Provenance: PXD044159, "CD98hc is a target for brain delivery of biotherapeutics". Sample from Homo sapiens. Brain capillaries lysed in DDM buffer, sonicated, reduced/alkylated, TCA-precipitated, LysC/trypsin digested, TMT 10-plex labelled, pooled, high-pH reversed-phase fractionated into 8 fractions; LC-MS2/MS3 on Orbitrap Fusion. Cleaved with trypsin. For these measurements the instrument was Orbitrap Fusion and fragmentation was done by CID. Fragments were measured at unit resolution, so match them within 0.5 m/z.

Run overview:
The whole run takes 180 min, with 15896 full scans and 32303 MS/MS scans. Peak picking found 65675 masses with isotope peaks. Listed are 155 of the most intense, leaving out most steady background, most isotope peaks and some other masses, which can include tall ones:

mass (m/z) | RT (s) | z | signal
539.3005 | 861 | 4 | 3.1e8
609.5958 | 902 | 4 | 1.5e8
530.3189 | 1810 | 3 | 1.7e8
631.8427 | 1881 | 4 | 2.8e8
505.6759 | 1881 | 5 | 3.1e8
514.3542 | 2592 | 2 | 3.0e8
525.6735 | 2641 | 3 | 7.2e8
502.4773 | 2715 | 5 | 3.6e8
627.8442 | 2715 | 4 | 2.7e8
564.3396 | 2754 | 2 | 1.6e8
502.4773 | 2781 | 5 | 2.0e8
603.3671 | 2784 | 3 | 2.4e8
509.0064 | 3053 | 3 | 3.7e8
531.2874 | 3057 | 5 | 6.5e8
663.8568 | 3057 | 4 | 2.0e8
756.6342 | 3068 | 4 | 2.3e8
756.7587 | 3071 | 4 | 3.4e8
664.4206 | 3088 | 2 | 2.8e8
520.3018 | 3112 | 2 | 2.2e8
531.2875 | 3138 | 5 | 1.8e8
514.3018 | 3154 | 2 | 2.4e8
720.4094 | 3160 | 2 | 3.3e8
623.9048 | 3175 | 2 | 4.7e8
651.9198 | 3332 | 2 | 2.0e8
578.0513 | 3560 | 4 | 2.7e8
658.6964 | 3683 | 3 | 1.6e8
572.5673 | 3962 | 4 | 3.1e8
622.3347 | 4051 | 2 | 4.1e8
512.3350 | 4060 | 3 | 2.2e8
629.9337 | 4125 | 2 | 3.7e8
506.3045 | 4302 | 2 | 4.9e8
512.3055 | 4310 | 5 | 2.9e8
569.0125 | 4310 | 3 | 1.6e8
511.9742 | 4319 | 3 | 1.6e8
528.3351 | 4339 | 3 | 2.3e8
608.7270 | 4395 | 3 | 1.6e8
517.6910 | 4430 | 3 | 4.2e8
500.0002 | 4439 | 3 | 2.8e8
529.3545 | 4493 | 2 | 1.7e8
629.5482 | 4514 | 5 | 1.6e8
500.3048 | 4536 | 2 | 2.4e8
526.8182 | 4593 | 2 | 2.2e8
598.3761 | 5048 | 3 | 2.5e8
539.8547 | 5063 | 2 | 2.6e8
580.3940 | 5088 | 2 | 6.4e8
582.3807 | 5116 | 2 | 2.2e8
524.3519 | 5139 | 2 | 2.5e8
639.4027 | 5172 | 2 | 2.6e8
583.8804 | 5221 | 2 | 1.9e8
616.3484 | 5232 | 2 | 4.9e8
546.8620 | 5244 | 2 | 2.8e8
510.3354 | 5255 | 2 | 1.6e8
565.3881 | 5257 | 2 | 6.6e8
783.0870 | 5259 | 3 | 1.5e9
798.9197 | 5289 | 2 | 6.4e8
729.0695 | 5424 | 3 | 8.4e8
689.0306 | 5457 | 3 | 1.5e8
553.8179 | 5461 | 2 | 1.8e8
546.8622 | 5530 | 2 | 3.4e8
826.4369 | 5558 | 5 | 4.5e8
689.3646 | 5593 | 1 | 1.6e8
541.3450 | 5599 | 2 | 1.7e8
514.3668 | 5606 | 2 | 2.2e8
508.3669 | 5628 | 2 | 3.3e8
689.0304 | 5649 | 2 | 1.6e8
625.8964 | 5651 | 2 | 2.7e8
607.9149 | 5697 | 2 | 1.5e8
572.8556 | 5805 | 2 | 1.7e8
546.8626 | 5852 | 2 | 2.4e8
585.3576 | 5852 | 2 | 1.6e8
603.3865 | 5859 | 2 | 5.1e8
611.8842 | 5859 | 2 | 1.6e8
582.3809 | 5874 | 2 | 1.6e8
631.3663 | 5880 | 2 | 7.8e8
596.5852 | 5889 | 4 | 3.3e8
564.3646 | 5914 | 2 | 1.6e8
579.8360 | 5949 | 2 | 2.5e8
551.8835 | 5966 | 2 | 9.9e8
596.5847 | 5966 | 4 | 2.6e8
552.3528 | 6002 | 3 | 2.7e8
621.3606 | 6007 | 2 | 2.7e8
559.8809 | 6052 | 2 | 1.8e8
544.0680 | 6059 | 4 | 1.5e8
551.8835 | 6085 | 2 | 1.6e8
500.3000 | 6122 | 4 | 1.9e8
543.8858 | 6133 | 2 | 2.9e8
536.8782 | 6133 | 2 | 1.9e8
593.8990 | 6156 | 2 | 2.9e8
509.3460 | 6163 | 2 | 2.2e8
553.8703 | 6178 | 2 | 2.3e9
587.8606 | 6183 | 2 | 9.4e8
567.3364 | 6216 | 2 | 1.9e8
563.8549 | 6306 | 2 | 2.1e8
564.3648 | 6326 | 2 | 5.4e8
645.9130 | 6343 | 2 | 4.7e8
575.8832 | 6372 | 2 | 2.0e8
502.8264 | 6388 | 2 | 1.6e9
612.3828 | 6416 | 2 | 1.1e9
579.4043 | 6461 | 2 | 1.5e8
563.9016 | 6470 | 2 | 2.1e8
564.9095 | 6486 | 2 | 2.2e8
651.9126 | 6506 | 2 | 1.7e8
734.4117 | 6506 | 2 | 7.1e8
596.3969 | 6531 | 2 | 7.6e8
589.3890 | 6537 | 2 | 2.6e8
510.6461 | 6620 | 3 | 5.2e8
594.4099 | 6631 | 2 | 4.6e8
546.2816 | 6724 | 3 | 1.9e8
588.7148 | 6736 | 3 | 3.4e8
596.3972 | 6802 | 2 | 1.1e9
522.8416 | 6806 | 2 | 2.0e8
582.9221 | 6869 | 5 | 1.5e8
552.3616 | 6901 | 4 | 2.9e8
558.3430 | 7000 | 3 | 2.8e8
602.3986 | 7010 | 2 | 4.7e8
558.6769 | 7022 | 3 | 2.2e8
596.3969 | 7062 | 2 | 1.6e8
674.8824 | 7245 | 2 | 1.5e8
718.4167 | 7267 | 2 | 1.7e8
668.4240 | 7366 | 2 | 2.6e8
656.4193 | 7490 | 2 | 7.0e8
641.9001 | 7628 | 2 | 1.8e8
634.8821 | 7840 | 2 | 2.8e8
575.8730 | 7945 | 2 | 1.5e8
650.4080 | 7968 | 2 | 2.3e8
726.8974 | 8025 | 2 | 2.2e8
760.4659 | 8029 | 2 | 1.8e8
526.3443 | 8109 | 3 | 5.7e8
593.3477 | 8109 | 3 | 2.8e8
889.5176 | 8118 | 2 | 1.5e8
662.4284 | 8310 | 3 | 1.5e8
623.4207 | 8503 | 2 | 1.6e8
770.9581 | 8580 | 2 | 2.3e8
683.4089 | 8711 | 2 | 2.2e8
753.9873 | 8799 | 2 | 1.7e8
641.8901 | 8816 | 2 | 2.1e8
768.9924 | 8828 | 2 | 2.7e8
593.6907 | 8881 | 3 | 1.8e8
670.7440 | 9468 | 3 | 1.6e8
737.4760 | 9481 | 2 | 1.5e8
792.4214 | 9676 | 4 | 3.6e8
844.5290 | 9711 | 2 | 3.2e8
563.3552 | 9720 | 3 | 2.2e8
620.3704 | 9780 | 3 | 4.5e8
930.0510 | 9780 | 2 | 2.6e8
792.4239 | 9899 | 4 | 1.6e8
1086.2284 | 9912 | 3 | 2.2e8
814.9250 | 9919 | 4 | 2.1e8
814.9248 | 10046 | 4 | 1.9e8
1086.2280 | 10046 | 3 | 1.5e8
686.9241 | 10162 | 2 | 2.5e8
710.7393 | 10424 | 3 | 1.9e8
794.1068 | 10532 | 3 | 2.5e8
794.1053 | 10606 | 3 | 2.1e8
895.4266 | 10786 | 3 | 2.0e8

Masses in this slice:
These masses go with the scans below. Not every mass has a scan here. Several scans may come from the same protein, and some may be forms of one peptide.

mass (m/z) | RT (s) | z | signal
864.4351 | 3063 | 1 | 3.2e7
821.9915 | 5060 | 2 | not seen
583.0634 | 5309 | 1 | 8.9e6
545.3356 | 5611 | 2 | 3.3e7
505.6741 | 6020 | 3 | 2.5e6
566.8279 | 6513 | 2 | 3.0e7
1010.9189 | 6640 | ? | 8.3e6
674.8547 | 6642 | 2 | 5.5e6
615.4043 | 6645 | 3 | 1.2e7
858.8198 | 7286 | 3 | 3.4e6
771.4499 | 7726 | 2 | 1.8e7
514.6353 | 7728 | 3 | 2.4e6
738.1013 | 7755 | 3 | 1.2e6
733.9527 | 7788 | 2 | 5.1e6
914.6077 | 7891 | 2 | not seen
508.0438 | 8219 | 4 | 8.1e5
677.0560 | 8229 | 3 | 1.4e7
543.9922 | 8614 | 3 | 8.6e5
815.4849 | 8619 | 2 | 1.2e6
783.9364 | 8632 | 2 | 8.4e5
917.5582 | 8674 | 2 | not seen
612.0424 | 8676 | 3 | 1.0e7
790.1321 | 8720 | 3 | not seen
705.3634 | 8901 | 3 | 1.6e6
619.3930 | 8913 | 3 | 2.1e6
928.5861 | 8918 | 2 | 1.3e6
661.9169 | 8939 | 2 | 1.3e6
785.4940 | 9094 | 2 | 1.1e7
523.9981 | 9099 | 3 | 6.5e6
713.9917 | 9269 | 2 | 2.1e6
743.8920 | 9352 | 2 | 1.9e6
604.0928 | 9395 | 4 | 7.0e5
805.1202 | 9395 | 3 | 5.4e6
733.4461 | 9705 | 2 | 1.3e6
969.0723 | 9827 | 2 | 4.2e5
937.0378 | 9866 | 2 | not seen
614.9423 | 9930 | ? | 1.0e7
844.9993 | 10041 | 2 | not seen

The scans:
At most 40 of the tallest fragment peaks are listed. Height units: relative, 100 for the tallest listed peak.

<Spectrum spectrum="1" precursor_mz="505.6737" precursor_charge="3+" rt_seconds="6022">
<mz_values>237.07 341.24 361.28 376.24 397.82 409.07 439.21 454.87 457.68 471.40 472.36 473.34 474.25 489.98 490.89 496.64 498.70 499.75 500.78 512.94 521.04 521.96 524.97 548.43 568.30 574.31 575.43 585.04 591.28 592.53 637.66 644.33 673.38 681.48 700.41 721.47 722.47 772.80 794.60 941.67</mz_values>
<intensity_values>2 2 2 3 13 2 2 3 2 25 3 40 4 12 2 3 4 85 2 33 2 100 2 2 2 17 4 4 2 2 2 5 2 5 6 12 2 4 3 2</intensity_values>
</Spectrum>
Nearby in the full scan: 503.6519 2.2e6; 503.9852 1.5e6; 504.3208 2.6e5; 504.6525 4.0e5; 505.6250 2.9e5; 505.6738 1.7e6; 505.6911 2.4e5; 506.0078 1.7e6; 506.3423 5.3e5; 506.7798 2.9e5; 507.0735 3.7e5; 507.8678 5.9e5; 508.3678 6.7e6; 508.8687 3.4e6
Top candidate: K[+229.1629]PLIIFTPK[+229.1629]
Est. probability: 90%
From: 2-oxoglutarate dehydrogenase complex component E1 (OGDH, Q02218) (or a close relative)
Labelled peaks: 376.24 y(1)+ | 473.34 y(2)+ | 574.31 y(3)+ | 721.47 y(4)+ | 361.28 y(4)++ | 681.48 b(4)+ | 794.60 b(5)+ | 397.82 b(5)++ | 941.67 b(6)+ | 471.40 b(6)++ | 521.96 b(7)++ | 512.94 b(7)-H2O++ | 499.75 p-H2O+++ | 575.43 y(3)+ M+1 | 722.47 y(4)+ M+1

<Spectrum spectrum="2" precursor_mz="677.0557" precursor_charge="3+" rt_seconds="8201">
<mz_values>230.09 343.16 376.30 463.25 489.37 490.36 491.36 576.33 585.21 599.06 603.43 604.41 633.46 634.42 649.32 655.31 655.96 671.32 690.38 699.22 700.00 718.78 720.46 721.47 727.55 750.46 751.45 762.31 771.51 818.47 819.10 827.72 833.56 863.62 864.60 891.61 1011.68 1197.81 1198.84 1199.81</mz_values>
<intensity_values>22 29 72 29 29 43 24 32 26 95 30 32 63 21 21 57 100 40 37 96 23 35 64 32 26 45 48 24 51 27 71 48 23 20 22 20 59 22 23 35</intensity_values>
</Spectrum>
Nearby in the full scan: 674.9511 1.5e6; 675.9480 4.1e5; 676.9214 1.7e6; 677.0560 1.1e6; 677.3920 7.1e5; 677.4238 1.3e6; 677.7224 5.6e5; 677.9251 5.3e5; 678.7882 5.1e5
Top candidate: [+229.1629]-YVHYFSGLLSGSIK[+229.1629]
Est. probability: 99%
From: Tensin-1 (TNS1, Q9HBL0)
Labelled peaks: 376.30 y(1)+ | 489.37 y(2)+ | 576.33 y(3)+ | 633.46 y(4)+ | 720.46 y(5)+ | 833.56 y(6)+ | 819.10 y(13)++ | 599.06 b(8)++ | 655.31 b(9)++ | 699.22 b(10)++ | 727.55 b(11)++ | 827.72 b(13)++ | 818.47 b(13)-H2O++ | 671.32 p-H2O+++ | 634.42 y(4)+ M+1 | 721.47 y(5)+ M+1

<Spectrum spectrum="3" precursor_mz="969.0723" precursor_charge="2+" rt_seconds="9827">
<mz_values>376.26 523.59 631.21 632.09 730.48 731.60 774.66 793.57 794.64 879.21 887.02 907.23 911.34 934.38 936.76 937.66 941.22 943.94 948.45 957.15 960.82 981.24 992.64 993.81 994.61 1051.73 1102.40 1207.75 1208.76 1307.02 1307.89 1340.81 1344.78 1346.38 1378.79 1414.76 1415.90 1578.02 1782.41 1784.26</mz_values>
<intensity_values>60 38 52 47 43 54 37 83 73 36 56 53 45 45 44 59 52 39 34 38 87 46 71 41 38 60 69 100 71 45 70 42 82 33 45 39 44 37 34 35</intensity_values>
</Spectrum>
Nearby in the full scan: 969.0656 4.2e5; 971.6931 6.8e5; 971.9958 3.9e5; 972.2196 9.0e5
Top candidate: [+229.1629]-MAQAVTLTVAQAFK[+229.1629]
Est. probability: 90%
From: Low density lipoprotein receptor adapter protein 1 (LDLRAP1, Q5SW96)
Labelled peaks: 376.26 y(1)+ | 523.59 y(2)+ | 793.57 y(5)+ | 1207.75 y(9)+ | 1307.02 y(10)+ | 631.21 b(4)+ | 730.48 b(5)+ | 1414.76 b(12)+ | 1208.76 y(9)+ M+1

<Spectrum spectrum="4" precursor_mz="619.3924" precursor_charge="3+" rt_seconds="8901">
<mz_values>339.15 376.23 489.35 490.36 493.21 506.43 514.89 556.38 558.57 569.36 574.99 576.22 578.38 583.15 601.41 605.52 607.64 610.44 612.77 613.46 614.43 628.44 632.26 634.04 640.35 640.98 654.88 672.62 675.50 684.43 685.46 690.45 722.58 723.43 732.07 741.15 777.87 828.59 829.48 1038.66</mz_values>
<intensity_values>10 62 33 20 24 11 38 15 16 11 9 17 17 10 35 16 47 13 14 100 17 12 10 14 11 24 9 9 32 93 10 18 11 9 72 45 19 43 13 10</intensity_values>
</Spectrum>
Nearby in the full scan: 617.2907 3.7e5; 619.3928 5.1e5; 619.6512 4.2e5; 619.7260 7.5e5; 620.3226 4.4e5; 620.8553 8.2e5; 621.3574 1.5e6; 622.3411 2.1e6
Top candidate: [+229.1629]-LLITGTPLQNSLK[+229.1629]
Est. probability: 99%
From: Chromodomain-helicase-DNA-binding protein 1 (CHD1, O14646) (or a close relative)
Labelled peaks: 376.23 y(1)+ | 489.35 y(2)+ | 690.45 y(4)+ | 514.89 y(7)++ | 569.36 b(3)+ | 828.59 b(6)+ | 1038.66 b(8)+ | 640.98 b(10)++ | 684.43 b(11)++ | 741.15 b(12)++ | 556.38 y(8)-H2O++ | 574.99 b(9)-H2O++ | 675.50 b(11)-H2O++ | 732.07 b(12)-H2O++ | 613.46 p-H2O+++ | 829.48 b(6)+ M+1

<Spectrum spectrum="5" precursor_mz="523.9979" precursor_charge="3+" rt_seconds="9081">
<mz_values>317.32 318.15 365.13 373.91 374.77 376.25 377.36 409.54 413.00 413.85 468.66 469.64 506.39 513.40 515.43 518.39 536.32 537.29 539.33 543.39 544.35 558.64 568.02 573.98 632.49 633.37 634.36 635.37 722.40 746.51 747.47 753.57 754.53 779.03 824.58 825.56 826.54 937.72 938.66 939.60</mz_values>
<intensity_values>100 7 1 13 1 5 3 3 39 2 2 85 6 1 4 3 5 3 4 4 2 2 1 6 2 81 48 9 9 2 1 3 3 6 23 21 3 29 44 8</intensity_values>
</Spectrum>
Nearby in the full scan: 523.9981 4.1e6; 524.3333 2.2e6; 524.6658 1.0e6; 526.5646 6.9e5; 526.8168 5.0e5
Top candidate: [+229.1629]-SIIPLALPC[+57.0215]K[+229.1629]
Est. probability: 99%
From: Tensin-1 (TNS1, Q9HBL0)
Labelled peaks: 376.25 y(1)+ | 536.32 y(2)+ | 633.37 y(3)+ | 746.51 y(4)+ | 373.91 y(4)++ | 409.54 y(5)++ | 543.39 b(3)+ | 753.57 b(5)+ | 824.58 b(6)+ | 413.00 b(6)++ | 937.72 b(7)+ | 469.64 b(7)++ | 515.43 a(3)+ | 317.32 b(1)+ or y(3)++ | 544.35 b(3)+ M+1

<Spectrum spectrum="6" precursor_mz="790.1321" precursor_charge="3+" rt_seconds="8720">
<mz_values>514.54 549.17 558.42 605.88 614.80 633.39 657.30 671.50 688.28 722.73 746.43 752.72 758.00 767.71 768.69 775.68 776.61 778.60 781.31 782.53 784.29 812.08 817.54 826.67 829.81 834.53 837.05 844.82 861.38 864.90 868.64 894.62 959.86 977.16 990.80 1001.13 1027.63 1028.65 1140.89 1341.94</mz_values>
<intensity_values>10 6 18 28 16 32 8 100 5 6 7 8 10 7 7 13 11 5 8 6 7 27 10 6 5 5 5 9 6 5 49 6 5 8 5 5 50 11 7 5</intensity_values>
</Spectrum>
Relative to scan 5, this peptide measures about 798.40 Da heavier. Recurring here: that scan's y(3)+ and y(4)+. Moved by the same mass, divided by the ion's charge: that scan's b(3)+ to 1341.94 (b(10)+ here), b(6)++ to 812.08 (b(13)++ here), b(7)++ to 868.64 (b(14)++ here).
Top candidate: [+229.1629]-SALVYQHSIIPLALPC[+57.0215]K[+229.1629]
Est. probability: 99%
From: Tensin-1 (TNS1, Q9HBL0)
Labelled peaks: 633.39 y(3)+ | 746.43 y(4)+ | 817.54 y(5)+ | 1027.63 y(7)+ | 514.54 y(7)++ | 1140.89 y(8)+ | 558.42 b(8)++ | 614.80 b(9)++ | 1341.94 b(10)+ | 812.08 b(13)++ | 868.64 b(14)++ | 605.88 b(9)-H2O++

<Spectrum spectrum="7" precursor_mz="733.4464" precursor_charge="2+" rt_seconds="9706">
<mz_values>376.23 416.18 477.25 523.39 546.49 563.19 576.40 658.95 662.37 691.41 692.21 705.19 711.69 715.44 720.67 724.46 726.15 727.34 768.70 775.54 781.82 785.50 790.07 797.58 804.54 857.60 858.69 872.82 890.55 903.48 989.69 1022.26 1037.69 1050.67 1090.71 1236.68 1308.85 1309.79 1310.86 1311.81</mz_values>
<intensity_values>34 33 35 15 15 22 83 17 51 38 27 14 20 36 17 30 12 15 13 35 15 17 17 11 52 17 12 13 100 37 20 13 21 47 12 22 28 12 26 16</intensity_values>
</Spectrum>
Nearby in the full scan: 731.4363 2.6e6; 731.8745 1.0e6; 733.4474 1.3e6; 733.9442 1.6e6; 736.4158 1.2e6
Top candidate: [+229.1629]-WFVLDVTK[+229.1629]
Est. probability: 99%
From: Myotubularin-related protein 13 (SBF2, Q86WG5)
Labelled peaks: 376.23 y(1)+ | 477.25 y(2)+ | 576.40 y(3)+ | 691.41 y(4)+ | 804.54 y(5)+ | 903.48 y(6)+ | 1050.67 y(7)+ | 416.18 b(1)+ | 563.19 b(2)+ | 662.37 b(3)+ | 775.54 b(4)+ | 890.55 b(5)+ | 989.69 b(6)+ | 1090.71 b(7)+ | 724.46 p-H2O++

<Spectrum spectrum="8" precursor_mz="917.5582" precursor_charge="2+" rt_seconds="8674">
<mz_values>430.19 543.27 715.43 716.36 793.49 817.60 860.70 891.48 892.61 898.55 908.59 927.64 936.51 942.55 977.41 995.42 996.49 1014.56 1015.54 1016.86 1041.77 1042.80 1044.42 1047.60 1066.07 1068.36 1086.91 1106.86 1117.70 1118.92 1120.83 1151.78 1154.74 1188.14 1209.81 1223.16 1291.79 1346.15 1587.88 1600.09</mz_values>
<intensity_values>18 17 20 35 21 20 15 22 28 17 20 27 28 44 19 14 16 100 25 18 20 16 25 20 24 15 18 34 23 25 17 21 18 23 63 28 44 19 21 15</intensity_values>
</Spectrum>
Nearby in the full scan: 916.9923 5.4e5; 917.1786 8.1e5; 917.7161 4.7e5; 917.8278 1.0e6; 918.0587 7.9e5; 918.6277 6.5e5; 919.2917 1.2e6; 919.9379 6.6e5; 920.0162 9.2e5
Top candidate: [+229.1629]-SLLHLVLLGNQIER
Est. probability: 90%
From: Extracellular matrix protein 2 (ECM2, O94769)
Labelled peaks: 716.36 y(6)+ | 942.55 y(8)+ | 1041.77 y(9)+ | 1154.74 y(10)+ | 1291.79 y(11)+ | 430.19 b(2)+ | 543.27 b(3)+ | 793.49 b(5)+ | 892.61 b(6)+ | 1118.92 b(8)+ | 908.59 p-H2O++ | 1042.80 y(9)+ M+1

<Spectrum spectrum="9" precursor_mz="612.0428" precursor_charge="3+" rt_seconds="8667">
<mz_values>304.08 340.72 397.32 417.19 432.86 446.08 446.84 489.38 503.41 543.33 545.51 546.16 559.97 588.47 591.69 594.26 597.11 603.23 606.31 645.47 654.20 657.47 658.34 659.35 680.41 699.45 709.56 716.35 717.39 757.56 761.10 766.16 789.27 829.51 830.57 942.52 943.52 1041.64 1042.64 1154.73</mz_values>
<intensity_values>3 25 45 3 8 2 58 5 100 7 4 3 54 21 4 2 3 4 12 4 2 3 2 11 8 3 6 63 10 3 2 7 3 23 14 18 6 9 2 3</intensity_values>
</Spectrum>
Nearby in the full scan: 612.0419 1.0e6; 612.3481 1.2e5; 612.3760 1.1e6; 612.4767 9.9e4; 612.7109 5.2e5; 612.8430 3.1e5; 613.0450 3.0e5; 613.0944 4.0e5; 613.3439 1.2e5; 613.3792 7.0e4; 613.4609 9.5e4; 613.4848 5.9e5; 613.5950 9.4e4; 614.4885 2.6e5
The same neutral mass as scan 8, in a different charge state and at about the same time. Shared peaks include scan 8's b(3)+, y(6)+, y(8)+, y(9)+ and y(10)+.
Top candidate: [+229.1629]-SLLHLVLLGNQIER
Est. probability: 99%
From: Extracellular matrix protein 2 (ECM2, O94769)
Labelled peaks: 304.08 y(2)+ | 417.19 y(3)+ | 659.35 y(5)+ | 716.35 y(6)+ | 829.51 y(7)+ | 942.52 y(8)+ | 1041.64 y(9)+ | 1154.73 y(10)+ | 543.33 b(3)+ | 680.41 b(4)+ | 340.72 b(4)++ | 397.32 b(5)++ | 446.84 b(6)++ | 503.41 b(7)++ | 559.97 b(8)++ | 588.47 b(9)++ | 645.47 b(10)++ | 709.56 b(11)++ | 766.16 b(12)++ | 606.31 p-H2O+++ | 717.39 y(6)+ M+1 | 943.52 y(8)+ M+1 | 1042.64 y(9)+ M+1

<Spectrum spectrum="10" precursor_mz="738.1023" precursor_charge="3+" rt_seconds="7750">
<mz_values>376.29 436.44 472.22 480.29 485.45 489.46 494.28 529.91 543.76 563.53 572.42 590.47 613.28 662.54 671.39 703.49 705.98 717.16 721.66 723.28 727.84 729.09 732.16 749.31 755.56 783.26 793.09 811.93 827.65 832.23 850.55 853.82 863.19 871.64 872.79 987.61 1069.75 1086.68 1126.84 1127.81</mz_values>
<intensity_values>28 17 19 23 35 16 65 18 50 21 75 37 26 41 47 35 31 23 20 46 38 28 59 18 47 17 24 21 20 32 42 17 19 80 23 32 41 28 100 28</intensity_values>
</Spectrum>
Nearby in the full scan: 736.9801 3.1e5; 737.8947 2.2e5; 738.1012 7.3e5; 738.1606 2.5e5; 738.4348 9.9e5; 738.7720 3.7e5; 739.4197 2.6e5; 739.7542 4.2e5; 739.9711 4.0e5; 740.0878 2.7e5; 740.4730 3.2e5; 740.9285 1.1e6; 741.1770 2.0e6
Top candidate: [+229.1629]-GYIWTHVGPTPAITIK[+229.1629]
Est. probability: 99%
From: GATA zinc finger domain-containing protein 1 (GATAD1, Q8WUU5)
Labelled peaks: 376.29 y(1)+ | 489.46 y(2)+ | 590.47 y(3)+ | 703.49 y(4)+ | 871.64 y(6)+ | 436.44 y(6)++ | 1069.75 y(8)+ | 1126.84 y(9)+ | 850.55 b(5)+ | 987.61 b(6)+ | 494.28 b(6)++ | 1086.68 b(7)+ | 572.42 b(8)++ | 671.39 b(10)++ | 755.56 b(12)++ | 811.93 b(13)++ | 662.54 b(10)-H2O++ | 563.53 b(8)-H2O++ or b(3)+ | 732.16 p-H2O+++ | 872.79 y(6)+ M+1 | 1127.81 y(9)+ M+1

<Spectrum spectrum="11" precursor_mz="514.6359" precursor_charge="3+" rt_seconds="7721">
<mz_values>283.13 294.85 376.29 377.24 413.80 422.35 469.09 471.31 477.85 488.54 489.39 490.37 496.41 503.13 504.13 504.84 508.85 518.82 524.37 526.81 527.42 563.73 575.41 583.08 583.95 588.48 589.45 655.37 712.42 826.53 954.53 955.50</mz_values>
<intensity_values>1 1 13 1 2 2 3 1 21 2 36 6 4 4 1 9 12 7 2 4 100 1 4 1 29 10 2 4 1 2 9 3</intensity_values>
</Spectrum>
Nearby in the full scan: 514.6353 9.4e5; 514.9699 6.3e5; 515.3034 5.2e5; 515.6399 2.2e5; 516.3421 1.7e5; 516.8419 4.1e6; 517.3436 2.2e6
Top candidate: [+229.1629]-FFMGNQVLK[+229.1629]
Est. probability: 99%
From: X-ray repair cross-complementing protein 5 (XRCC5, P13010)
Labelled peaks: 376.29 y(1)+ | 489.39 y(2)+ | 588.48 y(3)+ | 524.37 b(2)+ | 655.37 b(3)+ | 712.42 b(4)+ | 826.53 b(5)+ | 413.80 b(5)++ | 954.53 b(6)+ | 477.85 b(6)++ | 527.42 b(7)++ | 496.41 a(2)+ | 508.85 p-H2O+++ | 490.37 y(2)+ M+1 | 589.45 y(3)+ M+1 | 955.50 b(6)+ M+1

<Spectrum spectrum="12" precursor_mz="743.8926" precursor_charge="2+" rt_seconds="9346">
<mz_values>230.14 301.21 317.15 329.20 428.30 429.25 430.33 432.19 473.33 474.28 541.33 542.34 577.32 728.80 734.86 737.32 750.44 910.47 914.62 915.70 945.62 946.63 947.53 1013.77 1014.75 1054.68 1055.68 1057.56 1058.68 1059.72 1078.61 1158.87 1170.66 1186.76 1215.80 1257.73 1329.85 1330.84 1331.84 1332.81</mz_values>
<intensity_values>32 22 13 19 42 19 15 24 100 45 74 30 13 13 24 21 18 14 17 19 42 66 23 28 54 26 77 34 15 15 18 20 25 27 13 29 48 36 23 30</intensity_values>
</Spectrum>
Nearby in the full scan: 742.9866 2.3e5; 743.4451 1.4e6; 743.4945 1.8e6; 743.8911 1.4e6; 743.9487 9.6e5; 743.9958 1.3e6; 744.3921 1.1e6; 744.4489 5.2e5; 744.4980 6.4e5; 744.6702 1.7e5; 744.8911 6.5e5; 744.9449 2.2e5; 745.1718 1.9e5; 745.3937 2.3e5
Top candidate: [+229.1629]-SIFC[+57.0215]PLMSFR
Est. probability: 90%
From: WD repeat-containing protein 13 (WDR13, Q9H1Z4)
Labelled peaks: 750.44 y(6)+ | 910.47 y(7)+ | 1057.56 y(8)+ | 1170.66 y(9)+ | 317.15 b(1)+ | 577.32 b(3)+ | 737.32 b(4)+ | 1078.61 b(7)+ | 734.86 p-H2O++ | 1058.68 y(8)+ M+1

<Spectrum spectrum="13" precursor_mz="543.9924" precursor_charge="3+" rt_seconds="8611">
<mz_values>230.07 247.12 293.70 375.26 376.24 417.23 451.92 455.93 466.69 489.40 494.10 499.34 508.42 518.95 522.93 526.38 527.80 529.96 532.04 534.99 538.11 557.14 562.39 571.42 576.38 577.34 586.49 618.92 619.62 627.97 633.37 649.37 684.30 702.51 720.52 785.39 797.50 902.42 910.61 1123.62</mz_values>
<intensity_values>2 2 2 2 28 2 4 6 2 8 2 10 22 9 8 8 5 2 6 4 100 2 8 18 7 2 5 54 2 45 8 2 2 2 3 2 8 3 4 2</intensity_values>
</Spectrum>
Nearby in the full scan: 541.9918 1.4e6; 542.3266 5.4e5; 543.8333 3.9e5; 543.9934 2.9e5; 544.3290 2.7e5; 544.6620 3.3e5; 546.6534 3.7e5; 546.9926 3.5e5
Against scan 2, this peptide measures about 399.19 Da lighter. The peaks in common include scan 2's y(1)+, y(2)+, y(3)+, y(4)+ and y(5)+. Moved by the same mass, divided by the ion's charge: scan 2's b(9)++ to 455.93 (b(6)++ here), b(10)++ to 499.34 (b(7)++ here), b(11)++ to 527.80 (b(8)++ here), b(13)++ to 627.97 (b(10)++ here).
Top candidate: [+229.1629]-YFSGLLSGSIK[+229.1629]
Est. probability: 99%
From: Tensin-1 (TNS1, Q9HBL0)
Labelled peaks: 376.24 y(1)+ | 489.40 y(2)+ | 576.38 y(3)+ | 633.37 y(4)+ | 720.52 y(5)+ | 797.50 b(5)+ | 910.61 b(6)+ | 455.93 b(6)++ | 499.34 b(7)++ | 527.80 b(8)++ | 571.42 b(9)++ | 627.97 b(10)++ | 518.95 b(8)-H2O++ | 1123.62 b(9)-H2O+ | 562.39 b(9)-H2O++ | 618.92 b(10)-H2O++ | 538.11 p-H2O+++ | 577.34 y(3)+ M+1

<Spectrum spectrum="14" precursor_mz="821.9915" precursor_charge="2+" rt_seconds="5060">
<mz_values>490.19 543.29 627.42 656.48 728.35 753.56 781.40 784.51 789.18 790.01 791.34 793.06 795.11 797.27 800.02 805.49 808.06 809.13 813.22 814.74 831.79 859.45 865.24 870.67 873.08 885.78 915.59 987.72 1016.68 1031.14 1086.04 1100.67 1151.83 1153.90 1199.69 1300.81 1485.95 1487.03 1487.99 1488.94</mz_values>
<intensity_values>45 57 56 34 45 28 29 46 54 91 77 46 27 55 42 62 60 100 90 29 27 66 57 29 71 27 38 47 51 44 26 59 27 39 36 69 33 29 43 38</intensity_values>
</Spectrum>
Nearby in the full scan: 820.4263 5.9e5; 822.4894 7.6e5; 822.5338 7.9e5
Top candidate: [+229.1629]-LTVLQMTHNK[+229.1629]
Est. probability: 99%
From: Optineurin (OPTN, Q96CV9)
Labelled peaks: 627.42 y(3)+ | 728.35 y(4)+ | 859.45 y(5)+ | 987.72 y(6)+ | 1100.67 y(7)+ | 1199.69 y(8)+ | 1300.81 y(9)+ | 543.29 b(3)+ | 656.48 b(4)+ | 784.51 b(5)+ | 915.59 b(6)+ | 1016.68 b(7)+ | 813.22 p-H2O++

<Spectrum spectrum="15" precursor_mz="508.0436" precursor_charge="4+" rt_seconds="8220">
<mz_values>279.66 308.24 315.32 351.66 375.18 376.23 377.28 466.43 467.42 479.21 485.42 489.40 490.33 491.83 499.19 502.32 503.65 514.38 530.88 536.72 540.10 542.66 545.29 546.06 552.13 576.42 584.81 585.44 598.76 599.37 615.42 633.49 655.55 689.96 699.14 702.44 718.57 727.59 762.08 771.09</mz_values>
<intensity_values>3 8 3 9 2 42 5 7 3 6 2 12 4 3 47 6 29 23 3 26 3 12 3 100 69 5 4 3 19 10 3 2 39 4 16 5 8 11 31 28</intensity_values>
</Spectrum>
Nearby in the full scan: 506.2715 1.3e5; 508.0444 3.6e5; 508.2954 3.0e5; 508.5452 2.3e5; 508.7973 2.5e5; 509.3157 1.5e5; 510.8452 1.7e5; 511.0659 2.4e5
Same neutral mass as scan 2, in a different charge state and at about the same time. The peaks in common include scan 2's b(8)++, b(9)++, b(10)++, b(11)++, y(1)+, y(2)+, y(3)+ and y(4)+.
Top candidate: [+229.1629]-YVHYFSGLLSGSIK[+229.1629]
Est. probability: 99%
From: Tensin-1 (TNS1, Q9HBL0)
Labelled peaks: 376.23 y(1)+ | 489.40 y(2)+ | 576.42 y(3)+ | 633.49 y(4)+ | 502.32 y(8)++ | 546.06 y(9)++ | 542.66 b(7)++ | 598.76 b(8)++ | 655.55 b(9)++ | 699.14 b(10)++ | 727.59 b(11)++ | 771.09 b(12)++ | 615.42 y(4)-H2O+ | 702.44 y(5)-H2O+ | 762.08 b(12)-H2O++ | 503.65 p-H2O++++ | 377.28 y(1)+ M+1 | 490.33 y(2)+ M+1

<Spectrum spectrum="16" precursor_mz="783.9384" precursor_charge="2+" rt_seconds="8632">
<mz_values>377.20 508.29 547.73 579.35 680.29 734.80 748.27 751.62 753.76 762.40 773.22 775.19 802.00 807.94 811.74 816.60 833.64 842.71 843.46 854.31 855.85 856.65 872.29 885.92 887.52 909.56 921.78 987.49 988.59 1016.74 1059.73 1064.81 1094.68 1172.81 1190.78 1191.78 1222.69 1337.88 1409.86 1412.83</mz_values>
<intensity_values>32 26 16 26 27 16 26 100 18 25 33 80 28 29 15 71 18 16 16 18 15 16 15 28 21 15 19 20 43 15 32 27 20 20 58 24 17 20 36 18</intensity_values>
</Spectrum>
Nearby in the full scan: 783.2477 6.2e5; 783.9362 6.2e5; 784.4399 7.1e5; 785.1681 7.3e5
Top candidate: [+229.1629]-FMATAPFVQIGR
Est. probability: 99%
From: Transmembrane protein 43 (TMEM43, Q9BTV4)
Labelled peaks: 816.60 y(7)+ | 887.52 y(8)+ | 988.59 y(9)+ | 1059.73 y(10)+ | 1190.78 y(11)+ | 377.20 b(1)+ | 508.29 b(2)+ | 579.35 b(3)+ | 680.29 b(4)+ | 751.62 b(5)+ | 1094.68 b(8)+ | 1222.69 b(9)+ | 775.19 p-H2O++ | 1191.78 y(11)+ M+1

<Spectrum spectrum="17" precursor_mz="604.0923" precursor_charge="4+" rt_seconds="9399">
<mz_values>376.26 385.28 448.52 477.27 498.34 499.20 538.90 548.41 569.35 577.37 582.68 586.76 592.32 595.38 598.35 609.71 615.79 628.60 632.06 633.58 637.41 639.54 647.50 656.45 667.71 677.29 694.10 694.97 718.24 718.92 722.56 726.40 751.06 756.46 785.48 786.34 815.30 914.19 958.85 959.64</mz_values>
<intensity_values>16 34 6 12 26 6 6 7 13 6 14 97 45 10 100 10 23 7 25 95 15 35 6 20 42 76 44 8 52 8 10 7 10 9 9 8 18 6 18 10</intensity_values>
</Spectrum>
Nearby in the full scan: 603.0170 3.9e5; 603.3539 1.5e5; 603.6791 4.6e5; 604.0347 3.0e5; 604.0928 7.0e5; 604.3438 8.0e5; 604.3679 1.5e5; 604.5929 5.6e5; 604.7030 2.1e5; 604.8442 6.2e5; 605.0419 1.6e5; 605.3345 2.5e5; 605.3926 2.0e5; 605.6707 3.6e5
Top candidate: [+229.1629]-VFHLPTTTFIGGQESALPLR
Est. probability: 99%
From: 2-oxoglutarate dehydrogenase complex component E1 (OGDH, Q02218)
Labelled peaks: 385.28 y(3)+ | 498.34 y(4)+ | 569.35 y(5)+ | 656.45 y(6)+ | 785.48 y(7)+ | 726.40 b(4)+ | 637.41 b(9)++ | 694.10 b(10)++ | 722.56 b(11)++ | 751.06 b(12)++ | 815.30 b(13)++ | 958.85 b(16)++ | 595.38 b(3)-H2O+ | 914.19 b(15)-H2O++ | 499.20 y(4)+ M+1

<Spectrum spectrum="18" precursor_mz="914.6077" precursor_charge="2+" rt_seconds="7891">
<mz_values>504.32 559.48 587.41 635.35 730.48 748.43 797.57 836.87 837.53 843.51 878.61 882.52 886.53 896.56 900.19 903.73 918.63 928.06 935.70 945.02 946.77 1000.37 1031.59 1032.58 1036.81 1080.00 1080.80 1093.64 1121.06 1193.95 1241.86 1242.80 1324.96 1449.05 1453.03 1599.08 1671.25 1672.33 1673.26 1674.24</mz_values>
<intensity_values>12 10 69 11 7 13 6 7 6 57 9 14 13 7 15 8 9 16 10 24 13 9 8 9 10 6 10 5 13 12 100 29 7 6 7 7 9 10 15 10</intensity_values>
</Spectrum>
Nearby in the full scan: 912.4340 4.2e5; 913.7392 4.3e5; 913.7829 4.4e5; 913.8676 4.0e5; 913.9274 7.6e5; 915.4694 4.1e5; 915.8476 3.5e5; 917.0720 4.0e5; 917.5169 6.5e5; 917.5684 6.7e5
Top candidate: [+229.1629]-K[+229.1629]PIIGILMQK[+229.1629]
Est. probability: 99%
From: Gamma-glutamyl hydrolase (GGH, Q92820)
Labelled peaks: 504.32 y(2)+ | 635.35 y(3)+ | 748.43 y(4)+ | 918.63 y(6)+ | 1031.59 y(7)+ | 1241.86 y(9)+ | 587.41 b(1)+ | 797.57 b(3)+ | 1080.80 b(6)+ | 1193.95 b(7)+ | 1324.96 b(8)+ | 1453.03 b(9)+ | 730.48 y(4)-H2O+ | 843.51 y(5)-H2O+ | 559.48 a(1)+ | 1242.80 y(9)+ M+1

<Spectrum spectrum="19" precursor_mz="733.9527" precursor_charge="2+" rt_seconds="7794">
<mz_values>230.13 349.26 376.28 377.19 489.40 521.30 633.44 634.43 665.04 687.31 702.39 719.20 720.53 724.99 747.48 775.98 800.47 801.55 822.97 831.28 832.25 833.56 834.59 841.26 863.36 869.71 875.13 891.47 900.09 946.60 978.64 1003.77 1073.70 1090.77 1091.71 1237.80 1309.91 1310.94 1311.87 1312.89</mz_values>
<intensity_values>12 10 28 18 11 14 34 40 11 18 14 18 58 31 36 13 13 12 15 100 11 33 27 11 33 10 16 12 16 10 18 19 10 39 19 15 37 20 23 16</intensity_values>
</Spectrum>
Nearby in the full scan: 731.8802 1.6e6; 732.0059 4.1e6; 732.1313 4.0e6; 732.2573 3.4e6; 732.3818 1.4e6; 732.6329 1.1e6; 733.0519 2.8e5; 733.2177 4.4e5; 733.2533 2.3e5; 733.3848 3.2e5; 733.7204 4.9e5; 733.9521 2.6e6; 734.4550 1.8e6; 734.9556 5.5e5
Compared with scan 13, this peptide measures about 163.06 Da lighter. Shared peaks include that scan's y(1)+, y(2)+, y(4)+ and y(5)+. Shifted by that mass: that scan's b(5)+ to 634.43 (b(4)+ here), b(6)+ to 747.48 (b(5)+ here).
Top candidate: [+229.1629]-FSGLLSGSIK[+229.1629]
Est. probability: 99%
From: Tensin-1 (TNS1, Q9HBL0)
Labelled peaks: 376.28 y(1)+ | 489.40 y(2)+ | 633.44 y(4)+ | 720.53 y(5)+ | 833.56 y(6)+ | 946.60 y(7)+ | 1003.77 y(8)+ | 1090.77 y(9)+ | 521.30 b(3)+ | 634.43 b(4)+ | 747.48 b(5)+ | 834.59 b(6)+ | 891.47 b(7)+ | 978.64 b(8)+ | 1091.71 b(9)+ | 349.26 a(1)+ | 1073.70 b(9)-H2O+ or y(9)-NH3+ | 724.99 p-H2O++

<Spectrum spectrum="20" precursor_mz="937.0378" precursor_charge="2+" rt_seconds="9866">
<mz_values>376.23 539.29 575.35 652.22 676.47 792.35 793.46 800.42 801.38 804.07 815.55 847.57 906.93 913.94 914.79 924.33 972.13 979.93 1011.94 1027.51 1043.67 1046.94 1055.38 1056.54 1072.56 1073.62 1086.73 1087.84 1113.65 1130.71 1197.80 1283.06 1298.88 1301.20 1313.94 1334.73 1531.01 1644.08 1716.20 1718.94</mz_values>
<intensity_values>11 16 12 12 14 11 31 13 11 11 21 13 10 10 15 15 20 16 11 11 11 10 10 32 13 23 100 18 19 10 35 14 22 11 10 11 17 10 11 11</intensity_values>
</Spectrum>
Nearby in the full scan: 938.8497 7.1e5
Top candidate: [+229.1629]-IGC[+57.0215]TVSLLNFYK[+229.1629]
Est. probability: 99%
From: Dedicator of cytokinesis protein 4 (DOCK4, Q8N1I0)
Labelled peaks: 376.23 y(1)+ | 539.29 y(2)+ | 800.42 y(4)+ | 1113.65 y(7)+ | 1313.94 y(9)+ | 1531.01 y(11)+ | 847.57 b(6)+ | 1073.62 b(8)+ | 1334.73 b(10)+

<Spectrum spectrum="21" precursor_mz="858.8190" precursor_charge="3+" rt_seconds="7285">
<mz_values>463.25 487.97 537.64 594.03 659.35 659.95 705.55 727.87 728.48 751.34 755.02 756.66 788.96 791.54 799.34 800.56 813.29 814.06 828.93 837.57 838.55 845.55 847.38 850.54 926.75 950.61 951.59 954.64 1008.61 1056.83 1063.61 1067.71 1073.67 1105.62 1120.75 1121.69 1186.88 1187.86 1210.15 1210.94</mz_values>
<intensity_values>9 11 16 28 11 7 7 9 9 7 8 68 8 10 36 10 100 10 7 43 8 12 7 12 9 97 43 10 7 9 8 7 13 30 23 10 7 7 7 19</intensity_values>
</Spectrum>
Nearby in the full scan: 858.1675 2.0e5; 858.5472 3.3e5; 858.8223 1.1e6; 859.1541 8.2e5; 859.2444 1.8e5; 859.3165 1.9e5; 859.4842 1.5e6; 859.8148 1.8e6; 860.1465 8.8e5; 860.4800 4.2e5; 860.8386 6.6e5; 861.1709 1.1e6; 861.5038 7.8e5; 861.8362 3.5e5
Top candidate: [+229.1629]-PLFLHHVIMHGIPNFESK[+229.1629]
Est. probability: 99%
From: Tensin-1 (TNS1, Q9HBL0)
Labelled peaks: 463.25 y(2)+ | 950.61 y(6)+ | 1063.61 y(7)+ | 1120.75 y(8)+ | 751.34 y(11)++ | 837.57 b(5)+ | 487.97 b(6)++ | 1073.67 b(7)+ | 537.64 b(7)++ | 1186.88 b(8)+ | 594.03 b(8)++ | 659.35 b(9)++ | 727.87 b(10)++ | 756.66 b(11)++ | 813.29 b(12)++ | 1056.83 b(16)++ | 838.55 b(5)+ M+1 | 951.59 y(6)+ M+1 | 1121.69 y(8)+ M+1

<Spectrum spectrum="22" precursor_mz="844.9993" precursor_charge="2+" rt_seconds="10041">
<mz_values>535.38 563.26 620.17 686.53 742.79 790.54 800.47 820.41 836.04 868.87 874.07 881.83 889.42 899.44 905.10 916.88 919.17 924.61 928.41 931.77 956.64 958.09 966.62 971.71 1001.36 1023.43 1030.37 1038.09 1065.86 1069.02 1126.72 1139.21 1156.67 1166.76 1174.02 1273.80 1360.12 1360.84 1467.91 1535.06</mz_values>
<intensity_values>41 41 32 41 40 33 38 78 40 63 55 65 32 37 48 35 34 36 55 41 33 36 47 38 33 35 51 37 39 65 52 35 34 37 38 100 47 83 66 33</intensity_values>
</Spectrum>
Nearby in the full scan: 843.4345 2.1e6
Top candidate: [+229.1629]-SVFGGLVNYFK[+229.1629]
Est. probability: 90%
From: Synaptosomal-associated protein 29 (SNAP29, O95721)
Labelled peaks: 686.53 y(3)+ | 800.47 y(4)+ | 899.44 y(5)+ | 1126.72 y(8)+ | 1273.80 y(9)+ | 563.26 b(3)+ | 790.54 b(6)+ | 889.42 b(7)+ | 1166.76 b(9)+ | 535.38 a(3)+ or y(7)++ | 836.04 p-H2O++

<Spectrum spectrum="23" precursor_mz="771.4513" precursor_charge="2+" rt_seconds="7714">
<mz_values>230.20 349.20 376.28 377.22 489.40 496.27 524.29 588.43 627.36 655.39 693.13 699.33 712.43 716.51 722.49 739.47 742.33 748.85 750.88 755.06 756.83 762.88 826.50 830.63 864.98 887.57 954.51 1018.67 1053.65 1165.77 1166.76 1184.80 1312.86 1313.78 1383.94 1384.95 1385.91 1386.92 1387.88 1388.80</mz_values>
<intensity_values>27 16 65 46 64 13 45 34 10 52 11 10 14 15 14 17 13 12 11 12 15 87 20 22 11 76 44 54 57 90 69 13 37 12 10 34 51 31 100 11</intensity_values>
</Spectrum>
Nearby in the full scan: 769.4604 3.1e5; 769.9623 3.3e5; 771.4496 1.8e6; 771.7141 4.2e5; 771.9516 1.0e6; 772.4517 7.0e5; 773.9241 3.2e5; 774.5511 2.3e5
The same neutral mass as scan 11, at another charge and at about the same time. Shared peaks include scan 11's b(2)+, b(3)+, b(4)+, b(5)+, b(6)+, y(1)+, y(2)+ and y(3)+.
Top candidate: [+229.1629]-FFMGNQVLK[+229.1629]
Est. probability: 99%
From: X-ray repair cross-complementing protein 5 (XRCC5, P13010)
Labelled peaks: 376.28 y(1)+ | 489.40 y(2)+ | 588.43 y(3)+ | 716.51 y(4)+ | 830.63 y(5)+ | 887.57 y(6)+ | 1018.67 y(7)+ | 1165.77 y(8)+ | 524.29 b(2)+ | 655.39 b(3)+ | 712.43 b(4)+ | 826.50 b(5)+ | 954.51 b(6)+ | 1053.65 b(7)+ | 349.20 a(1)+ | 496.27 a(2)+ | 627.36 a(3)+ | 762.88 p-H2O++ | 1166.76 y(8)+ M+1

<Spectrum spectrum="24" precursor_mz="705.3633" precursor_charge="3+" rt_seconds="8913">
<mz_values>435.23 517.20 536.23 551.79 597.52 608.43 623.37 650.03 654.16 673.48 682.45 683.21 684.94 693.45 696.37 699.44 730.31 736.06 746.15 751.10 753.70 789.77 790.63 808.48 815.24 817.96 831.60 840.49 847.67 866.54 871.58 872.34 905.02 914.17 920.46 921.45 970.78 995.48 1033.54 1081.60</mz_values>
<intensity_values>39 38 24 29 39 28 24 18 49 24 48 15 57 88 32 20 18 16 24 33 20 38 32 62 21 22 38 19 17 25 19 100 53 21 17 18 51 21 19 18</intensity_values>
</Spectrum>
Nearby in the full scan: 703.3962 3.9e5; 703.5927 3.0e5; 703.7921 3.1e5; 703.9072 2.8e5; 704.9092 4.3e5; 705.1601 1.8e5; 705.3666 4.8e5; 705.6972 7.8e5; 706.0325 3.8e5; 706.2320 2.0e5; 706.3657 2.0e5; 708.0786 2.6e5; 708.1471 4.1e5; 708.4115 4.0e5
Top candidate: [+229.1629]-LTQGC[+57.0215]MLC[+57.0215]LGQSTFLR
Est. probability: 99%
From: Pleckstrin homology-like domain family B member 1 (PHLDB1, Q86UU1)
Labelled peaks: 435.23 y(3)+ | 536.23 y(4)+ | 623.37 y(5)+ | 751.10 y(6)+ | 808.48 y(7)+ | 921.45 y(8)+ | 1081.60 y(9)+ | 920.46 b(6)+ | 1033.54 b(7)+ | 597.52 b(8)++ | 654.16 b(9)++ | 682.45 b(10)++ | 789.77 b(12)++ | 840.49 b(13)++ | 914.17 b(14)++ | 970.78 b(15)++ | 673.48 b(10)-H2O++ | 831.60 b(13)-H2O++ | 905.02 b(14)-H2O++ | 699.44 p-H2O+++

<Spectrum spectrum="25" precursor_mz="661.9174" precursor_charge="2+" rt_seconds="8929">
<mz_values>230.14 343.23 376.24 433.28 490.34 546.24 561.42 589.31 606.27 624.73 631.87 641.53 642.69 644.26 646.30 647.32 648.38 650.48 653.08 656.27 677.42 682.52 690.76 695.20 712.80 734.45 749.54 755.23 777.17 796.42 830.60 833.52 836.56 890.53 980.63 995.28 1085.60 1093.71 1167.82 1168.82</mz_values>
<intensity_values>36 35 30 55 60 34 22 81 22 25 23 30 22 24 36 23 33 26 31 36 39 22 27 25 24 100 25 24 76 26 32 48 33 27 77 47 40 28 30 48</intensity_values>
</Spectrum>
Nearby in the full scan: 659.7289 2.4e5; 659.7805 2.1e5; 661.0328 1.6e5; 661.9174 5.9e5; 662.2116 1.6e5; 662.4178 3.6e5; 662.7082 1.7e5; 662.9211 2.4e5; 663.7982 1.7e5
Top candidate: [+229.1629]-LFVGMLGK[+229.1629]
Est. probability: 99%
From: CUGBP Elav-like family member 3 (CELF3, Q5SZQ8) (or a close relative)
Labelled peaks: 376.24 y(1)+ | 433.28 y(2)+ | 546.24 y(3)+ | 677.42 y(4)+ | 734.45 y(5)+ | 833.52 y(6)+ | 980.63 y(7)+ | 343.23 b(1)+ | 490.34 b(2)+ | 589.31 b(3)+ | 646.30 b(4)+ | 890.53 b(6)+ | 561.42 a(3)+ | 653.08 p-H2O++

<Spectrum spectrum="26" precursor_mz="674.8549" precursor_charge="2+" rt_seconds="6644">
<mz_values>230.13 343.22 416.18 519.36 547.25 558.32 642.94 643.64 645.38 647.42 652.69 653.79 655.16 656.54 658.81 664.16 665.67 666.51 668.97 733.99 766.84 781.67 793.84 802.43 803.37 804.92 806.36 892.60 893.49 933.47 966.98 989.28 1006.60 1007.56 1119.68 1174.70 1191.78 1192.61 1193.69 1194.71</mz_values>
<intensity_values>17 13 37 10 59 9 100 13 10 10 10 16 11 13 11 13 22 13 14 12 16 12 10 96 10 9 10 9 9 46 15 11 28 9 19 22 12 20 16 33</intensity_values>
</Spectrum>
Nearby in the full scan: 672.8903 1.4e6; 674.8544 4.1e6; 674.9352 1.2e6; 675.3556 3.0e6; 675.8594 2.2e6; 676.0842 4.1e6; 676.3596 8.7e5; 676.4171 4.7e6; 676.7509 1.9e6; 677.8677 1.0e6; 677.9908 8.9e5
Top candidate: [+229.1629]-WMPFTNPAR
Est. probability: 99%
From: DNA methyltransferase 1-associated protein 1 (DMAP1, Q9NPF5)
Labelled peaks: 343.22 y(3)+ | 558.32 y(5)+ | 802.43 y(7)+ | 933.47 y(8)+ | 416.18 b(1)+ | 547.25 b(2)+ | 892.60 b(5)+ | 1006.60 b(6)+ | 1174.70 b(8)+ | 519.36 a(2)+ | 665.67 p-H2O++ | 803.37 y(7)+ M+1 | 1007.56 b(6)+ M+1

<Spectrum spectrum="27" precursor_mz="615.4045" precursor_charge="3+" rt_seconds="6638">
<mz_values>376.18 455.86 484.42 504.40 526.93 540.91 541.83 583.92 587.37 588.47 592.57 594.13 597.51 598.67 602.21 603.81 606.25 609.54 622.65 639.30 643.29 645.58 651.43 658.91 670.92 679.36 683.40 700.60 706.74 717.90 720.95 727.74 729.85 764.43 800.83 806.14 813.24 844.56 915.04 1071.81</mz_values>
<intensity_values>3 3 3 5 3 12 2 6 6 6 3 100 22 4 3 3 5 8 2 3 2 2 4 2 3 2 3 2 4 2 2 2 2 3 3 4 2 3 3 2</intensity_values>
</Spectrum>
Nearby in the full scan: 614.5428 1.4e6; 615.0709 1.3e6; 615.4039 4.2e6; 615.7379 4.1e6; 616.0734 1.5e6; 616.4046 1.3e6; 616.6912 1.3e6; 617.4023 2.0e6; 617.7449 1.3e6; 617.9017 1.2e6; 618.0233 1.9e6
Relative to scan 18, the neutral mass is about 15.99 Da heavier. Shared peaks include scan 18's b(1)+ and y(2)+. Moved by the same mass: that scan's y(3)+ to 651.43, y(4)+ to 764.43.
Top candidate: [+229.1629]-K[+229.1629]PIIGILM[+15.9949]QK[+229.1629]
Est. probability: 99%
From: Gamma-glutamyl hydrolase (GGH, Q92820)
Labelled peaks: 376.18 y(1)+ | 504.40 y(2)+ | 651.43 y(3)+ | 764.43 y(4)+ | 587.37 b(1)+ | 455.86 b(4)++ | 484.42 b(5)++ | 540.91 b(6)++ | 597.51 b(7)++ | 670.92 b(8)++ | 609.54 p-H2O+++

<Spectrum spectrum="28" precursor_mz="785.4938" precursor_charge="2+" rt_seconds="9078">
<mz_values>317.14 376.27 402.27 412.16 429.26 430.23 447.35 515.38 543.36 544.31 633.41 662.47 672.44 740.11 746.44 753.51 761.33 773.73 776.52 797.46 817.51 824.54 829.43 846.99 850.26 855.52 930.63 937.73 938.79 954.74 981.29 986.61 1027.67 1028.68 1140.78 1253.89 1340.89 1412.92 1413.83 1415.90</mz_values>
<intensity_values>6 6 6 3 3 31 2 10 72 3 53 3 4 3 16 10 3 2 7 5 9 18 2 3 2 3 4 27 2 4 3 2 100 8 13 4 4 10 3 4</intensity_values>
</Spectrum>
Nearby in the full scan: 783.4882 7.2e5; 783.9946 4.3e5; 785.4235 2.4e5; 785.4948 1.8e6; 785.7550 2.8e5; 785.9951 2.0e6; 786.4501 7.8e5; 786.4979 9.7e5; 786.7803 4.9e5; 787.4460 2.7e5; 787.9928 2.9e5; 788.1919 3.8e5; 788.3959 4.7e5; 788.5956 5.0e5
The same neutral mass as scan 5, in a different charge state and at about the same time. Recurring here: that scan's b(3)+, b(5)+, b(6)+, b(7)+, y(1)+, y(3)+ and y(4)+.
Top candidate: [+229.1629]-SIIPLALPC[+57.0215]K[+229.1629]
Est. probability: 99%
From: Tensin-1 (TNS1, Q9HBL0)
Labelled peaks: 376.27 y(1)+ | 633.41 y(3)+ | 746.44 y(4)+ | 817.51 y(5)+ | 930.63 y(6)+ | 1027.67 y(7)+ | 1140.78 y(8)+ | 1253.89 y(9)+ | 317.14 b(1)+ | 430.23 b(2)+ | 543.36 b(3)+ | 753.51 b(5)+ | 824.54 b(6)+ | 937.73 b(7)+ | 412.16 b(2)-H2O+ | 402.27 a(2)+ | 515.38 a(3)+ | 776.52 p-H2O++ | 544.31 b(3)+ M+1 | 938.79 b(7)+ M+1 | 1028.68 y(7)+ M+1

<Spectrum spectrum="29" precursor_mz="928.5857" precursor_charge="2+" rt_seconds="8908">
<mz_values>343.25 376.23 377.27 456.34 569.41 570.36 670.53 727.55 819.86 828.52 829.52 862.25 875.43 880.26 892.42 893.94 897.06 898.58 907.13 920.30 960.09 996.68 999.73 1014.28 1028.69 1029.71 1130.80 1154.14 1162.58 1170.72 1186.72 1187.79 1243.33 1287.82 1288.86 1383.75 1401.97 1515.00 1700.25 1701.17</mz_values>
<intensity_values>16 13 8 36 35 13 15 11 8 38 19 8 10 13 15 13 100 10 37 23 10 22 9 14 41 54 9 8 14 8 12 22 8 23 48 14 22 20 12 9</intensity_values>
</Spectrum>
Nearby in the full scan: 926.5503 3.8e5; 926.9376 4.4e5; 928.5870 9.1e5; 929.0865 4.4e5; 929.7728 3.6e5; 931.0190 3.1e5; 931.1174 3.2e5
The same neutral mass as scan 4, at another charge and at about the same time. Recurring here: that scan's b(3)+, b(6)+ and y(1)+.
Top candidate: [+229.1629]-LLITGTPLQNSLK[+229.1629]
Est. probability: 99%
From: Chromodomain-helicase-DNA-binding protein 1 (CHD1, O14646) (or a close relative)
Labelled peaks: 376.23 y(1)+ | 1028.69 y(7)+ | 1186.72 y(9)+ | 1287.82 y(10)+ | 343.25 b(1)+ | 456.34 b(2)+ | 569.41 b(3)+ | 670.53 b(4)+ | 727.55 b(5)+ | 828.52 b(6)+ | 1383.75 y(11)-NH3+ | 570.36 b(3)+ M+1 | 829.52 b(6)+ M+1

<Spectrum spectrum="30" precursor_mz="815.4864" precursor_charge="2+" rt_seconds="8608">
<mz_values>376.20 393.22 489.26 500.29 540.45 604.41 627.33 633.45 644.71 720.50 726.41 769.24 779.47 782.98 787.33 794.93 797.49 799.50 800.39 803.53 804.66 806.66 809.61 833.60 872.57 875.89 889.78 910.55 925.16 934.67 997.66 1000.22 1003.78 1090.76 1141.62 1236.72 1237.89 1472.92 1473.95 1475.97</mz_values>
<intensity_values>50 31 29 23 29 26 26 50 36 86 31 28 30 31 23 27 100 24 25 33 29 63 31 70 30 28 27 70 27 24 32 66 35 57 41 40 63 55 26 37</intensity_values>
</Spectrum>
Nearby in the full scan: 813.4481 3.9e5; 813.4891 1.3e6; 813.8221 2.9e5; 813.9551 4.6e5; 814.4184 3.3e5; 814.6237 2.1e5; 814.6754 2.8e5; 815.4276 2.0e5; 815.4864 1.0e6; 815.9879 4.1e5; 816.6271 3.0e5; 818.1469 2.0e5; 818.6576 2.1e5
Same neutral mass as scan 13, in a different charge state and at about the same time. The peaks in common include scan 13's b(5)+, b(6)+, y(1)+, y(2)+, y(4)+ and y(5)+.
Top candidate: [+229.1629]-YFSGLLSGSIK[+229.1629]
Est. probability: 99%
From: Tensin-1 (TNS1, Q9HBL0)
Labelled peaks: 376.20 y(1)+ | 489.26 y(2)+ | 633.45 y(4)+ | 720.50 y(5)+ | 833.60 y(6)+ | 1003.78 y(8)+ | 1090.76 y(9)+ | 1237.89 y(10)+ | 393.22 b(1)+ | 540.45 b(2)+ | 627.33 b(3)+ | 797.49 b(5)+ | 910.55 b(6)+ | 997.66 b(7)+ | 1141.62 b(9)+ | 779.47 b(5)-H2O+ | 1236.72 b(10)-H2O+ | 806.66 p-H2O++

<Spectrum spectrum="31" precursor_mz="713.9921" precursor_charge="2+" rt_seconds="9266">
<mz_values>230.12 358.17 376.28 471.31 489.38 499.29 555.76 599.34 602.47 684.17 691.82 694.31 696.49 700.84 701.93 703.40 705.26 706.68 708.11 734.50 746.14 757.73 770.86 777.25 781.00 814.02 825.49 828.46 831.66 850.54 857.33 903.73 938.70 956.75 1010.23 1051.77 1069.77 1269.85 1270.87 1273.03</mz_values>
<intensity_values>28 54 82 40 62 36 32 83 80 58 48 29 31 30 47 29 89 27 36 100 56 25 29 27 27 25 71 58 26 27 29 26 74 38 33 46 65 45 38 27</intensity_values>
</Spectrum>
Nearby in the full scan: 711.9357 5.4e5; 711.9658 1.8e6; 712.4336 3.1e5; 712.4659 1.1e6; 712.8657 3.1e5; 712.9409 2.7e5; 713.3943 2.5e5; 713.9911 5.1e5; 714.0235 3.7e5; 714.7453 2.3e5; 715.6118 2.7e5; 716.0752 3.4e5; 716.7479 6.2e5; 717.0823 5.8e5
Top candidate: [+229.1629]-QLQLILLK[+229.1629]
Est. probability: 90%
Not ruled out: [+229.1629]-QLQLLLLK[+229.1629] (confidence 10%)
Leucine and isoleucine cannot be told apart here.
From: [F-actin]-monooxygenase MICAL3 (MICAL3, Q7RTP6) (or a close relative)
Labelled peaks (top candidate): 376.28 y(1)+ | 489.38 y(2)+ | 602.47 y(3)+ | 828.46 y(5)+ | 956.75 y(6)+ | 1069.77 y(7)+ | 358.17 b(1)+ | 471.31 b(2)+ | 599.34 b(3)+ | 825.49 b(5)+ | 938.70 b(6)+ | 1051.77 b(7)+ | 694.31 b(4)-H2O+ | 705.26 p-H2O++

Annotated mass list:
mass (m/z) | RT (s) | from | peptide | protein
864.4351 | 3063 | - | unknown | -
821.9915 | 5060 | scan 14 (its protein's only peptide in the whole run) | [+229.1629]-LTVLQMTHNK[+229.1629] | OPTN (rests on one peptide)
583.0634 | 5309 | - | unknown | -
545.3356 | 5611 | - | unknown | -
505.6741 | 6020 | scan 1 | K[+229.1629]PLIIFTPK[+229.1629] | OGDH (or a close relative)
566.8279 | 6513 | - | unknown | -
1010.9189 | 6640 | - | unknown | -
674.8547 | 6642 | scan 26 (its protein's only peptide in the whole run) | [+229.1629]-WMPFTNPAR | DMAP1 (rests on one peptide)
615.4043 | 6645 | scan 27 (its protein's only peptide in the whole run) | [+229.1629]-K[+229.1629]PIIGILM[+15.9949]QK[+229.1629] | GGH (rests on one peptide)
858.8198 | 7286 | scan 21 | [+229.1629]-PLFLHHVIMHGIPNFESK[+229.1629] | TNS1
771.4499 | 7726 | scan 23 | [+229.1629]-FFMGNQVLK[+229.1629] | XRCC5
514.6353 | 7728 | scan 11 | [+229.1629]-FFMGNQVLK[+229.1629] | XRCC5
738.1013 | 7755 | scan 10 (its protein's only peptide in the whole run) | [+229.1629]-GYIWTHVGPTPAITIK[+229.1629] | GATAD1 (rests on one peptide)
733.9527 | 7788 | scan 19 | [+229.1629]-FSGLLSGSIK[+229.1629] | TNS1
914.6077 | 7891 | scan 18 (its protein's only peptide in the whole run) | [+229.1629]-K[+229.1629]PIIGILMQK[+229.1629] | GGH (rests on one peptide)
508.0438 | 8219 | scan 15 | [+229.1629]-YVHYFSGLLSGSIK[+229.1629] | TNS1
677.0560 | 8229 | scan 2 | [+229.1629]-YVHYFSGLLSGSIK[+229.1629] | TNS1
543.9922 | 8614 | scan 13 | [+229.1629]-YFSGLLSGSIK[+229.1629] | TNS1
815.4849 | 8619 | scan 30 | [+229.1629]-YFSGLLSGSIK[+229.1629] | TNS1
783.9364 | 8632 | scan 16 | [+229.1629]-FMATAPFVQIGR | TMEM43
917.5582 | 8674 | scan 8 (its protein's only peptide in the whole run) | [+229.1629]-SLLHLVLLGNQIER | ECM2 (rests on one peptide)
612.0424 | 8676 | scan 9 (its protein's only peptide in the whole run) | [+229.1629]-SLLHLVLLGNQIER | ECM2 (rests on one peptide)
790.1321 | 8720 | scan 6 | [+229.1629]-SALVYQHSIIPLALPC[+57.0215]K[+229.1629] | TNS1
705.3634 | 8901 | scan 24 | [+229.1629]-LTQGC[+57.0215]MLC[+57.0215]LGQSTFLR | PHLDB1
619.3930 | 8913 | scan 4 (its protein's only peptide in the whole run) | [+229.1629]-LLITGTPLQNSLK[+229.1629] | CHD1 (or a close relative) (rests on one peptide)
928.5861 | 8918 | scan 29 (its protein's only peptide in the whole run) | [+229.1629]-LLITGTPLQNSLK[+229.1629] | CHD1 (or a close relative) (rests on one peptide)
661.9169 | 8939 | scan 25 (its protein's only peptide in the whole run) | [+229.1629]-LFVGMLGK[+229.1629] | CELF3 (or a close relative) (rests on one peptide)
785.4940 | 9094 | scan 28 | [+229.1629]-SIIPLALPC[+57.0215]K[+229.1629] | TNS1
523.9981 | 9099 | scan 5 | [+229.1629]-SIIPLALPC[+57.0215]K[+229.1629] | TNS1
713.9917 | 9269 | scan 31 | [+229.1629]-QLQLILLK[+229.1629] | MICAL3 (or a close relative)
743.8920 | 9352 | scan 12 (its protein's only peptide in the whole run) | [+229.1629]-SIFC[+57.0215]PLMSFR | WDR13 (rests on one peptide)
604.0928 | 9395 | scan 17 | [+229.1629]-VFHLPTTTFIGGQESALPLR | OGDH
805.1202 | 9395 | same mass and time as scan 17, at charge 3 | [+229.1629]-VFHLPTTTFIGGQESALPLR | OGDH
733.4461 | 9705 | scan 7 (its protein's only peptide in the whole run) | [+229.1629]-WFVLDVTK[+229.1629] | SBF2 (rests on one peptide)
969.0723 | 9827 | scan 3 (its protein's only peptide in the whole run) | [+229.1629]-MAQAVTLTVAQAFK[+229.1629] | LDLRAP1 (rests on one peptide)
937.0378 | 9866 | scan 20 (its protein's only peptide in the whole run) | [+229.1629]-IGC[+57.0215]TVSLLNFYK[+229.1629] | DOCK4 (rests on one peptide)
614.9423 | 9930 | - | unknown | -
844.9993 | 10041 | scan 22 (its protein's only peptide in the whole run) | [+229.1629]-SVFGGLVNYFK[+229.1629] | SNAP29 (rests on one peptide)

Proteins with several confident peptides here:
- Scans 1 and 17: 2 peptides of 2-oxoglutarate dehydrogenase complex component E1 (OGDH, Q02218). These scans cover residues 185-204 and 852-860 of its 1023 residues. 1 of the peptides could also come from a close relative.
- Scans 2, 5, 6, 13, 15, 19, 21, 28 and 30: 6 peptides of Tensin-1 (TNS1, Q9HBL0). These scans cover residues 290-303, 308-325 and 1655-1671 of its 1839 residues.